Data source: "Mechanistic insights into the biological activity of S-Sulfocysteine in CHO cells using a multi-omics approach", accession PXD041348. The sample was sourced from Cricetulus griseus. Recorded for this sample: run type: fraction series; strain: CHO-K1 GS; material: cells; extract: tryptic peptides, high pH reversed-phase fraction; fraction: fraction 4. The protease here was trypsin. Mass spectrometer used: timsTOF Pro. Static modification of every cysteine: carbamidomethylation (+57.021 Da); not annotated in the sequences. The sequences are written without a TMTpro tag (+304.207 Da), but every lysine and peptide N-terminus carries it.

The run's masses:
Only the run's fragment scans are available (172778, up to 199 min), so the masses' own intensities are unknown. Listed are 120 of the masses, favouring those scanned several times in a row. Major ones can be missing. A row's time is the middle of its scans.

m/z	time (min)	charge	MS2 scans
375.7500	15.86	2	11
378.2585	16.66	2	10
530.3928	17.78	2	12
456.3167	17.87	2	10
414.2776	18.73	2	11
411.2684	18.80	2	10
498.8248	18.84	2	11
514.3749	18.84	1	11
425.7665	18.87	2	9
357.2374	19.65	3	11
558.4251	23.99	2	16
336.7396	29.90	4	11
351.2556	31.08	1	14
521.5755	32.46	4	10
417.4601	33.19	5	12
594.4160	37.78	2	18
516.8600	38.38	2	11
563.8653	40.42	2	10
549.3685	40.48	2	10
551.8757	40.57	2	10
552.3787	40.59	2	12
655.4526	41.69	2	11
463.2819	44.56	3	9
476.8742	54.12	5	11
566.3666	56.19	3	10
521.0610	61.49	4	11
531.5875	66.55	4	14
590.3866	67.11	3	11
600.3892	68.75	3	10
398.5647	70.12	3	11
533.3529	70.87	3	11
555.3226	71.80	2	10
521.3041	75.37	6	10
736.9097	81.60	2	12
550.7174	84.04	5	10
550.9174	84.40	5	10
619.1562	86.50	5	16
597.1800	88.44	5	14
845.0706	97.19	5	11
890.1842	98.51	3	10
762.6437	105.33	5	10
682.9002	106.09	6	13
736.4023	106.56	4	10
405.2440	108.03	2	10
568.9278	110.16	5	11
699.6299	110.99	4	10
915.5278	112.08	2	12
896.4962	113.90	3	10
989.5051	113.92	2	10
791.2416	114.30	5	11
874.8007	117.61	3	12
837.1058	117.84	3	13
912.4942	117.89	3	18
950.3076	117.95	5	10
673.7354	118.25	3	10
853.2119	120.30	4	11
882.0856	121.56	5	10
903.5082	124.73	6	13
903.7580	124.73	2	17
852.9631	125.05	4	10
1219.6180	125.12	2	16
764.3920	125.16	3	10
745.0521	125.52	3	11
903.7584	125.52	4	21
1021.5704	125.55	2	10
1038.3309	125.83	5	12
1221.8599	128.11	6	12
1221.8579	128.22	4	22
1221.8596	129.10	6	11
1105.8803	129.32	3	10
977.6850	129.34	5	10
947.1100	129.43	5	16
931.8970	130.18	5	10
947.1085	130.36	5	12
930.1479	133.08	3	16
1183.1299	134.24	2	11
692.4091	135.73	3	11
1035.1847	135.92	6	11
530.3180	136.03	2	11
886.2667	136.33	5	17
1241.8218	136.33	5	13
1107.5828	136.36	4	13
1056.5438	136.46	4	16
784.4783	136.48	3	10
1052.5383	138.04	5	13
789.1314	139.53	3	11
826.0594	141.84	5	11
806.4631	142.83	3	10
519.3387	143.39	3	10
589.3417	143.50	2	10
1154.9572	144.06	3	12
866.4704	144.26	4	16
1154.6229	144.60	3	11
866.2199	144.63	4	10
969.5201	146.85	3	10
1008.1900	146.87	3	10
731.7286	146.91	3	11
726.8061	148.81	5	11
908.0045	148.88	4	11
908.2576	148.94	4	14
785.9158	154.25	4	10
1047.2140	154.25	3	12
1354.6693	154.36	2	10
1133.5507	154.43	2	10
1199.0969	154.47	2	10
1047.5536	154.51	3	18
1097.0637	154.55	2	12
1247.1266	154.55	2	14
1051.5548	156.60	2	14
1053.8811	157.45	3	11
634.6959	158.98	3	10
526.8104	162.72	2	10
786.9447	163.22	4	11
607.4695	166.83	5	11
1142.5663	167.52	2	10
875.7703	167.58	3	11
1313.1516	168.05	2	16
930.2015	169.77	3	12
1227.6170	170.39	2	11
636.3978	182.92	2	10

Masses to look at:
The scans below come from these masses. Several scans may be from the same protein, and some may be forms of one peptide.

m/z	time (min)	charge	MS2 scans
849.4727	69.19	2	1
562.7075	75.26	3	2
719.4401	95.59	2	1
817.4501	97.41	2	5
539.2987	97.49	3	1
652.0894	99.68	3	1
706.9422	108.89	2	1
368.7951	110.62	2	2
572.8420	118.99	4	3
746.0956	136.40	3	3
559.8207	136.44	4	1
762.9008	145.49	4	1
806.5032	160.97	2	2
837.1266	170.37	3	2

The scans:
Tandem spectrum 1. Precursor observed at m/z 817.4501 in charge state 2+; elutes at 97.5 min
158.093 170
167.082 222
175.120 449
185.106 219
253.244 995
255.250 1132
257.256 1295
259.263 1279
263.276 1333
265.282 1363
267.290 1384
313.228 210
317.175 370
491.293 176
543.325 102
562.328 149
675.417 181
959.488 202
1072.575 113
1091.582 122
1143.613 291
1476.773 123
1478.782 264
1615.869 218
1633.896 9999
Peak assignments:
| m/z | ion |
|---|---|
| 175.12 | y1 +R |
| 543.33 | y5 |
| 959.49 | y9 |
| 1072.58 | y10 +L |
| 1143.61 | y11 +A |
| 491.29 | b1 +W |
| 562.33 | b2 +A |
| 675.42 | b3 +L |
| 1091.58 | b7 |
| 158.09 | y1-NH3 |
| 1633.90 | p |
Match: WALSQSNPSALR 90%
From: GPI ethanolamine phosphate transferase 3, catalytic subunit (I79_012144, G3HN14)

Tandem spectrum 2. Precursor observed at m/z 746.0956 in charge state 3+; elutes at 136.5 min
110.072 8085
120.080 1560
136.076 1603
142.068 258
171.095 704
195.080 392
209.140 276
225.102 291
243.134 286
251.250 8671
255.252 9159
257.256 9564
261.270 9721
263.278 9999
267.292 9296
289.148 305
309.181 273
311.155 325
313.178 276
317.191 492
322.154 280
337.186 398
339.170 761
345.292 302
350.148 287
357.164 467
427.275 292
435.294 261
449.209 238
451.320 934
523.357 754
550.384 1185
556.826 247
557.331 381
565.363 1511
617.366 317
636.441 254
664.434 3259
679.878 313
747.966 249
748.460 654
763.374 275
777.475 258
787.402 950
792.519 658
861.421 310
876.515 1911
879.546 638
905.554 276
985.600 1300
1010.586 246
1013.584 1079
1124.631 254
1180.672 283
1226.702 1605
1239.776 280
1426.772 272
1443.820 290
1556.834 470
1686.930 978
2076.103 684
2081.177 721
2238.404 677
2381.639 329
Peak assignments:
| m/z | ion |
|---|---|
| 451.32 | y1 +K |
| 550.38 | y2 +V |
| 792.52 | y4 +EL |
| 879.55 | y5 +S |
| 1010.59 | y6 +M |
| 1124.63 | y7 +N |
| 565.36 | b2 +FL |
| 664.43 | b3 +V |
| 876.52 | b5 +PD |
| 1013.58 | b6 +H |
| 556.83 | b7 2+ +V |
| 1226.70 | b8 +N |
| 787.40 | b11 2+ +MSE |
| 636.44 | a3 |
| 350.15 | int PDH |
| 110.07 | immonium H |
| 120.08 | immonium F |
Match: FLVPDHVNMSELVK 99%
From: Microtubule-associated proteins 1A/1B light chain 3A (I79_007497, G3HAP1)

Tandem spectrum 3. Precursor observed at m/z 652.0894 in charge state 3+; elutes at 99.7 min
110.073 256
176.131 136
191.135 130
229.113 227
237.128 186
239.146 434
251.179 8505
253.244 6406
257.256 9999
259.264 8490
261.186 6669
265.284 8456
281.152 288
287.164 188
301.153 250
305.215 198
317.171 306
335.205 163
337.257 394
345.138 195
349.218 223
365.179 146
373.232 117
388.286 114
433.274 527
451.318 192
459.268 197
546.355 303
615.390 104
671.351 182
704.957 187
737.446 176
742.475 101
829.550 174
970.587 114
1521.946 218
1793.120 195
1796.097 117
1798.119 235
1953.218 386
Peak assignments:
| m/z | ion |
|---|---|
| 451.32 | y1 +K |
| 704.96 | y7 2+ |
| 433.27 | b1 +Q |
| 546.36 | b2 +L |
| 742.48 | b4 +PV |
| 970.59 | b6 +LD |
| 305.22 | intact tag |
Match: QLPVLDKTK 75%
From: Microtubule-associated proteins 1A/1B light chain 3A (I79_007497, G3HAP1), if the peptide is right

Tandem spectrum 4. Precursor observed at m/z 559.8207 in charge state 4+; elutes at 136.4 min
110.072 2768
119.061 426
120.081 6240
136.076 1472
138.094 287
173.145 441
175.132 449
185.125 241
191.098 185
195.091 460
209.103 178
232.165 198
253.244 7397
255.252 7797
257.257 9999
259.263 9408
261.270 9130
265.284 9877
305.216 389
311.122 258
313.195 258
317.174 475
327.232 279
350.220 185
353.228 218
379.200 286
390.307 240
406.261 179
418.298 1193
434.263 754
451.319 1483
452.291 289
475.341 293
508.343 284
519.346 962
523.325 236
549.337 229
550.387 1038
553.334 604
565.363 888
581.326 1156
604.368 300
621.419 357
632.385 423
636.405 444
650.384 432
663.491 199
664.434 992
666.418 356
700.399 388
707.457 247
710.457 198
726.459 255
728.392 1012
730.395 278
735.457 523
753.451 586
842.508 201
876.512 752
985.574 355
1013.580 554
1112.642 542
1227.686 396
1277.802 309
The same neutral mass as scan 2, in a different charge state and at about the same time. Recurring here: scan 2's b2, b3, b5, b6, y1 and y2.
Peak assignments:
| m/z | ion |
|---|---|
| 451.32 | y1 +K |
| 550.39 | y2 +V |
| 565.36 | b2 +FL |
| 664.43 | b3 +V |
| 876.51 | b5 +PD |
| 1013.58 | b6 +H |
| 1112.64 | b7 +V |
| 985.57 | a6 |
| 110.07 | immonium H |
| 120.08 | immonium F |
| 305.22 | intact tag |
Match: FLVPDHVNMSELVK 99%
From: Microtubule-associated proteins 1A/1B light chain 3A (I79_007497, G3HAP1)

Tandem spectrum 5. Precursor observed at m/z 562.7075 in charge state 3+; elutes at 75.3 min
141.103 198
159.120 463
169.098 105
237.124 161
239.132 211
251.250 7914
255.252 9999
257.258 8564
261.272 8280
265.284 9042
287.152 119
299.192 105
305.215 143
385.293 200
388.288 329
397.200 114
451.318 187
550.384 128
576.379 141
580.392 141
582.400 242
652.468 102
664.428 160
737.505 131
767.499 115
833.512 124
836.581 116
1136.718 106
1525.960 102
Peak assignments:
| m/z | ion |
|---|---|
| 451.32 | y1 +K |
| 550.38 | y2 +V |
| 664.43 | y3 +N |
| 737.51 | b1 +K |
| 836.58 | b2 +V |
| 1136.72 | b5 +SVN |
| 305.22 | intact tag |
Match: KVSVNVK 90%
From: Caveolae associated 1 (Cavin1, G3HLX0)

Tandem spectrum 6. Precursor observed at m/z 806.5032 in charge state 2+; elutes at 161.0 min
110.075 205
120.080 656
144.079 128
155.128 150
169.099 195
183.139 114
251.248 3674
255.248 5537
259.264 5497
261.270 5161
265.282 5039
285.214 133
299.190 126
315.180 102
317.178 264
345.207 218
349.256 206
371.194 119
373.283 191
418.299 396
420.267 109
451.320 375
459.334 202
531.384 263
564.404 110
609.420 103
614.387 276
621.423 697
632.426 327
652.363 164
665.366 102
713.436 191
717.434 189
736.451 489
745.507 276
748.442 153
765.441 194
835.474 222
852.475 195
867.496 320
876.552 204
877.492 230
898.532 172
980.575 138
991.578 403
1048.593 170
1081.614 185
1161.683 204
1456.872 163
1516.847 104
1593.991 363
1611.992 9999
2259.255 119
Peak assignments:
| m/z | ion |
|---|---|
| 451.32 | y1 +K |
| 564.40 | y2 +L |
| 621.42 | y3 +G |
| 736.45 | y4 +D |
| 867.50 | y5 +M |
| 980.58 | y6 +L |
| 1081.61 | y7 +T |
| 418.30 | b1 +L |
| 531.38 | b2 +L |
| 632.43 | b3 +T |
| 745.51 | b4 +L |
| 876.55 | b5 +M |
| 991.58 | b6 +D |
| 1048.59 | b7 +G |
| 1161.68 | b8 +L |
| 1611.99 | p |
Match: LLTLMDGLK 90%
From: GPI ethanolamine phosphate transferase 3, catalytic subunit (I79_012144, G3HN14)

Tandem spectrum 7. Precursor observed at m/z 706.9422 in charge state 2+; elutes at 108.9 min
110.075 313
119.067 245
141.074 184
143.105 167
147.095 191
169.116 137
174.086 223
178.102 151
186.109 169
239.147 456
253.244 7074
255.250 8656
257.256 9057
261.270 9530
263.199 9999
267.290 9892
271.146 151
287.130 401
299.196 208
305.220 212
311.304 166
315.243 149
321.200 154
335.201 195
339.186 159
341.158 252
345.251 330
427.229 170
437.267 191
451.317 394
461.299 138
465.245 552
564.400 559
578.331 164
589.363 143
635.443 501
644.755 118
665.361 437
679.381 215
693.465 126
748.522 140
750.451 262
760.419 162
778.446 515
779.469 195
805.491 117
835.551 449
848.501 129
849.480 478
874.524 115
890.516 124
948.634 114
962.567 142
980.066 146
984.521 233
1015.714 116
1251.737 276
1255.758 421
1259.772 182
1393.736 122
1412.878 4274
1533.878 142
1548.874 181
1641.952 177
Peak assignments:
| m/z | ion |
|---|---|
| 451.32 | y1 +K |
| 564.40 | y2 +L |
| 635.44 | y3 +A |
| 748.52 | y4 +I |
| 835.55 | y5 +S |
| 948.63 | y6 +I |
| 465.25 | b1 +C |
| 578.33 | b2 +I |
| 665.36 | b3 +S |
| 778.45 | b4 +I |
| 849.48 | b5 +A |
| 962.57 | b6 +L |
| 750.45 | a4 |
| 1412.88 | p |
Match: CISIALK 90%
From: DnaJ homolog subfamily B member 12 isoform X2 (Dnajb12, A0A9J7EWE0)

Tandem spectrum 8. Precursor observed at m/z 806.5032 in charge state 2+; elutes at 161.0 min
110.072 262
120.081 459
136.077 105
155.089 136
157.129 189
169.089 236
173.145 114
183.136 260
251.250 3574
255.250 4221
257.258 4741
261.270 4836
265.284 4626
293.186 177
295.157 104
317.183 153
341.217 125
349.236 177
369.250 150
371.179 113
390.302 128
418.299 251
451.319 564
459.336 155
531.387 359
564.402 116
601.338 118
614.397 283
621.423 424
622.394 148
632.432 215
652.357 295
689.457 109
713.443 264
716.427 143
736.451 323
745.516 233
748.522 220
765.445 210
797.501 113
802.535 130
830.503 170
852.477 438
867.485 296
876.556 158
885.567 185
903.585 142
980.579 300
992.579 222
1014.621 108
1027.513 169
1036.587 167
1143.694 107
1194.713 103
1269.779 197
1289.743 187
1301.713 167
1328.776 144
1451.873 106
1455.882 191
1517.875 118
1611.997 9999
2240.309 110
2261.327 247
Same precursor as scan 6 and at about the same time. The peaks in common include scan 6's b4, b5, y1, y2, y3, y4, y5 and y6.
Peak assignments:
| m/z | ion |
|---|---|
| 451.32 | y1 +K |
| 564.40 | y2 +L |
| 621.42 | y3 +G |
| 736.45 | y4 +D |
| 867.49 | y5 +M |
| 980.58 | y6 +L |
| 1194.71 | y8 +LT |
| 418.30 | b1 +L |
| 531.39 | b2 +L |
| 632.43 | b3 +T |
| 745.52 | b4 +L |
| 876.56 | b5 +M |
| 1143.69 | b8-H2O |
| 390.30 | a1 |
| 797.50 | p-H2O 2+ |
| 1612.00 | p |
Match: LLTLMDGLK 90%
From: GPI ethanolamine phosphate transferase 3, catalytic subunit (I79_012144, G3HN14)

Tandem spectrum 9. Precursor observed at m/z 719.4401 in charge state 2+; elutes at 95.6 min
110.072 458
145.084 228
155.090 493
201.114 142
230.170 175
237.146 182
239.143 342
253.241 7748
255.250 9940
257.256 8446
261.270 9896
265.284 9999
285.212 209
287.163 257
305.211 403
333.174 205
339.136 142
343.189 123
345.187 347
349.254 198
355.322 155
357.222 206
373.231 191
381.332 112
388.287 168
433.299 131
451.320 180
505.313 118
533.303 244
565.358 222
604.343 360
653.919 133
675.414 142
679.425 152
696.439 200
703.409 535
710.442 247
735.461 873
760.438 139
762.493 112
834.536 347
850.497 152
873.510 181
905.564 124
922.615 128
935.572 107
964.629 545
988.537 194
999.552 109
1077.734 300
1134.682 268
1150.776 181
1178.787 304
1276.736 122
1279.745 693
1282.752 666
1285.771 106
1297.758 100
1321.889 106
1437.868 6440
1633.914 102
Peak assignments:
| m/z | ion |
|---|---|
| 451.32 | y1 +K |
| 565.36 | y2 +N |
| 735.46 | y4 +GL |
| 834.54 | y5 +V |
| 905.56 | y6 +A |
| 533.30 | b2 +PM |
| 604.34 | b3 +A |
| 703.41 | b4 +V |
| 760.44 | b5 +G |
| 873.51 | b6 +L |
| 505.31 | a2 |
| 675.41 | a4 |
| 710.44 | p-H2O 2+ |
| 1437.87 | p |
| 305.21 | intact tag |
Match: PMAVGLNK 75%
From: 60S ribosomal protein L36 (LOC103160498, A0A3L7HL02), if the peptide is right

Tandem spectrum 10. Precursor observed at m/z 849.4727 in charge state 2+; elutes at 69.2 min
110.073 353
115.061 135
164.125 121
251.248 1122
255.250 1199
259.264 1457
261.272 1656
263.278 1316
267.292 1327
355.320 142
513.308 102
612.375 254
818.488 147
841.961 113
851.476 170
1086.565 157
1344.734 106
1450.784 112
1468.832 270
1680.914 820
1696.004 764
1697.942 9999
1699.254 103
Peak assignments:
| m/z | ion |
|---|---|
| 1086.57 | y10 |
| 513.31 | b2 +AH |
| 612.38 | b3 +V |
| 1468.83 | b11 |
| 1697.94 | p |
| 110.07 | immonium H |
Match: AHVIVMAATNRPN 75%
From: GPI ethanolamine phosphate transferase 3, catalytic subunit (I79_012144, G3HN14), if the peptide is right

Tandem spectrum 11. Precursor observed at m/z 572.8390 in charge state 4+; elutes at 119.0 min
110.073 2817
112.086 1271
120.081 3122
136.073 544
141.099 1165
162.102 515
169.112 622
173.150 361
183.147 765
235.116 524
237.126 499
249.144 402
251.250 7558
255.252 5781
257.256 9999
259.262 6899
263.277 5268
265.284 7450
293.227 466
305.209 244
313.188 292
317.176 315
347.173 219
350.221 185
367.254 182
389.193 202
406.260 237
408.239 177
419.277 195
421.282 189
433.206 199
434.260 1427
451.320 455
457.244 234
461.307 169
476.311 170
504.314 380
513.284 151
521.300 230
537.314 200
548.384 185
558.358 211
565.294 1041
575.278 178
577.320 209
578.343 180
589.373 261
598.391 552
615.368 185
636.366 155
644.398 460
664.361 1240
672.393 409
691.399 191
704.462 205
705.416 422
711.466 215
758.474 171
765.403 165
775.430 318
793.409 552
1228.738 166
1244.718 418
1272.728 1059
Peak assignments:
| m/z | ion |
|---|---|
| 451.32 | y1 +K |
| 598.39 | y2 +F |
| 711.47 | y3 +L |
| 434.26 | b1 +E |
| 565.29 | b2 +M |
| 664.36 | b3 +V |
| 793.41 | b4 +E |
| 1272.73 | b8 |
| 578.34 | y7-NH3 2+ |
| 406.26 | a1 |
| 636.37 | a3 |
| 110.07 | immonium H |
| 112.09 | immonium R-NH3 |
| 120.08 | immonium F |
Match: EMVELPLRHPALFK 99%
From: GPI ethanolamine phosphate transferase 3, catalytic subunit (I79_012144, G3HN14)

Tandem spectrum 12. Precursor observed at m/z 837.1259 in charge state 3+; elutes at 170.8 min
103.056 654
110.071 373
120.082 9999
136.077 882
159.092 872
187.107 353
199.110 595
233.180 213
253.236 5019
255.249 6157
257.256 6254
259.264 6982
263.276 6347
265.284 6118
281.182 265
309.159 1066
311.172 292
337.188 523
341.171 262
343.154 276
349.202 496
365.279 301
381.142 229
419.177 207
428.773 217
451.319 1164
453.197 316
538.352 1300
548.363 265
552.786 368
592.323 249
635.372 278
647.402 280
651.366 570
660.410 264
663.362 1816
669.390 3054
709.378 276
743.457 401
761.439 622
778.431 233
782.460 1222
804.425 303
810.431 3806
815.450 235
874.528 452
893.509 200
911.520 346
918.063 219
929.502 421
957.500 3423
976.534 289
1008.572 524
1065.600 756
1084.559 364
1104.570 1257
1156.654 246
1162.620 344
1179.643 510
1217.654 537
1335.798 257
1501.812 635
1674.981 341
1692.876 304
Peak assignments:
| m/z | ion |
|---|---|
| 451.32 | y1 +K |
| 538.35 | y2 +S |
| 669.39 | y3 +M |
| 911.52 | y5 +EI |
| 1008.57 | y6 +P |
| 1065.60 | y7 +G |
| 1179.64 | y8 +N |
| 592.32 | b3 +ETG |
| 663.36 | b4 +A |
| 810.43 | b5 +F |
| 957.50 | b6 +F |
| 1104.57 | b7 +F |
| 1217.65 | b8 +L |
| 1501.81 | b11 +ING |
| 893.51 | y5-H2O |
| 1162.62 | y8-NH3 |
| 635.37 | a4 |
| 929.50 | a6 |
| 120.08 | immonium F |
Match: ETGAFFFLINGPEIMSK 99%
From: GPI ethanolamine phosphate transferase 3, catalytic subunit (I79_012144, G3HN14)

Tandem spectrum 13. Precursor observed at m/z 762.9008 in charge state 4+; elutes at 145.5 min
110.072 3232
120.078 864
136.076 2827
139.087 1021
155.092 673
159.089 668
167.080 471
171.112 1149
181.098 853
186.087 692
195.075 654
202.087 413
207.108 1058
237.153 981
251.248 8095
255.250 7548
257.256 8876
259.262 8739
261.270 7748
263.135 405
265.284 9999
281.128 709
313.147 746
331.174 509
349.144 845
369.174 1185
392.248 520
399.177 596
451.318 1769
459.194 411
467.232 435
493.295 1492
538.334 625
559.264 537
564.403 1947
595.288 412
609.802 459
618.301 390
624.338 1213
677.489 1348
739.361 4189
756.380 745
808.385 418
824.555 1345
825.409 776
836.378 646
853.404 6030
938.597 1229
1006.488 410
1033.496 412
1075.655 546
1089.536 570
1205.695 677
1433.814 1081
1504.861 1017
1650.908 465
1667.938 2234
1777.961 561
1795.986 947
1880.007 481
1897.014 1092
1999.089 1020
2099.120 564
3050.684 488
Peak assignments:
| m/z | ion |
|---|---|
| 451.32 | y1 +K |
| 564.40 | y2 +L |
| 677.49 | y3 +I |
| 824.56 | y4 +F |
| 938.60 | y5 +N |
| 1075.66 | y6 +H |
| 538.33 | y6 2+ |
| 1433.81 | y9 +NLM |
| 1504.86 | y10 +A |
| 1667.94 | y11 +Y |
| 1795.99 | y12 +Q |
| 1897.01 | y13 +T |
| 2099.12 | y15 +TT |
| 392.25 | b1 +S |
| 493.30 | b2 +T |
| 624.34 | b3 +M |
| 739.36 | b4 +D |
| 853.40 | b5 +N |
| 1650.91 | y11-NH3 |
| 1880.01 | y13-NH3 |
| 836.38 | b5-NH3 |
| 1033.50 | b7-H2O |
| 825.41 | a5 |
| 399.18 | int HNF |
| 110.07 | immonium H |
| 120.08 | immonium F |
| 136.08 | immonium Y |
Match: STMDNPTTTQYANLMHNFILK 99%
From: Microtubule-associated proteins 1A/1B light chain 3A (I79_007497, G3HAP1)

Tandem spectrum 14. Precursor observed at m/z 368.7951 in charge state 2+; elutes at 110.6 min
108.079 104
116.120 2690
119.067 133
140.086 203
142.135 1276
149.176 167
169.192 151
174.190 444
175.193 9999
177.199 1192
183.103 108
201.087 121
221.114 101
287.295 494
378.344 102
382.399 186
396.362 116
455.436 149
Peak assignments: nothing assigned
Match: unknown

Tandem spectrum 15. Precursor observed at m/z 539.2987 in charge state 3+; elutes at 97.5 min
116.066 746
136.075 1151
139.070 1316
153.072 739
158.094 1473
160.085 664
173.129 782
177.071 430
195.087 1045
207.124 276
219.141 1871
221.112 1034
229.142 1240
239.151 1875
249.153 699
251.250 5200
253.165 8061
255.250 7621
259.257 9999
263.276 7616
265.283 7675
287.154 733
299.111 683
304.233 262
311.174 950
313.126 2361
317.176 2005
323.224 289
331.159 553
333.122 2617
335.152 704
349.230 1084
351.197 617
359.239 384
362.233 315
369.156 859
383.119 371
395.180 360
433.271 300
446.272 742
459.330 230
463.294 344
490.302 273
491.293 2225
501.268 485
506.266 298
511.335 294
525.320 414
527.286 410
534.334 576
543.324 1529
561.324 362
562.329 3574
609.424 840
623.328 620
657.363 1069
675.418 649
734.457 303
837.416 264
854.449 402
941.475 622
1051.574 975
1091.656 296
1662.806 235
Compared with scan 1, this peptide measures about 18.01 Da lighter. Shared peaks include that scan's b1, b2, b3 and y5. Shifted by that mass: scan 1's y9 to 941.48.
Peak assignments:
| m/z | ion |
|---|---|
| 359.24 | y3 +ALR |
| 446.27 | y4 +S |
| 543.32 | y5 +P |
| 657.36 | y6 +N |
| 854.45 | y8 +QS(-18.01) |
| 941.48 | y9 +S |
| 491.29 | b1 +W |
| 562.33 | b2 +A |
| 675.42 | b3 +L |
| 158.09 | y1-NH3 |
| 837.42 | y8-NH3 |
| 463.29 | a1 |
| 534.33 | a2 |
Match: WALSQS(-18.01)NPSALR 85%
From: GPI ethanolamine phosphate transferase 3, catalytic subunit (I79_012144, G3HN14)

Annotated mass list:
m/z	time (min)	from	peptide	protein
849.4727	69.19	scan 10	AHVIVMAATNRPN (uncertain)	GPI ethanolamine phosphate transferase 3, catalytic subunit (G3HN14), if the peptide is right
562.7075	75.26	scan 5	KVSVNVK	Cavin1
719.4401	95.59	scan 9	PMAVGLNK (uncertain)	60S ribosomal protein L36 (A0A3L7HL02), if the peptide is right
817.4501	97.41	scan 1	WALSQSNPSALR	GPI ethanolamine phosphate transferase 3, catalytic subunit (G3HN14)
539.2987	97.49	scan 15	WALSQS(-18.01)NPSALR	GPI ethanolamine phosphate transferase 3, catalytic subunit (G3HN14)
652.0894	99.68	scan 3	QLPVLDKTK (uncertain)	Microtubule-associated proteins 1A/1B light chain 3A (G3HAP1), if the peptide is right
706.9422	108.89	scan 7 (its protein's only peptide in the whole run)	CISIALK	Dnajb12 (rests on one peptide)
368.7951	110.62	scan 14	unlabelled	-
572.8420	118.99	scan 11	EMVELPLRHPALFK	GPI ethanolamine phosphate transferase 3, catalytic subunit (G3HN14)
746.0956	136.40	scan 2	FLVPDHVNMSELVK	Microtubule-associated proteins 1A/1B light chain 3A (G3HAP1)
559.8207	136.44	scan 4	FLVPDHVNMSELVK	Microtubule-associated proteins 1A/1B light chain 3A (G3HAP1)
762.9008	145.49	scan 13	STMDNPTTTQYANLMHNFILK	Microtubule-associated proteins 1A/1B light chain 3A (G3HAP1)
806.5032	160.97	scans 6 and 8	LLTLMDGLK	GPI ethanolamine phosphate transferase 3, catalytic subunit (G3HN14)
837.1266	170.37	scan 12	ETGAFFFLINGPEIMSK	GPI ethanolamine phosphate transferase 3, catalytic subunit (G3HN14)

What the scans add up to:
- Scans 1, 6, 8, 11, 12 and 15: 4 peptides of GPI ethanolamine phosphate transferase 3, catalytic subunit (I79_012144, G3HN14). These scans cover residues 1561-1574, 1604-1620, 1671-1679 and 1797-1808 of its 2171 residues. Scan 10 may belong here too.
- Scans 2, 4 and 13: 2 peptides of Microtubule-associated proteins 1A/1B light chain 3A (I79_007497, G3HAP1). These scans cover residues 120-140 and 209-222 of its 278 residues. Scan 3 may belong here too.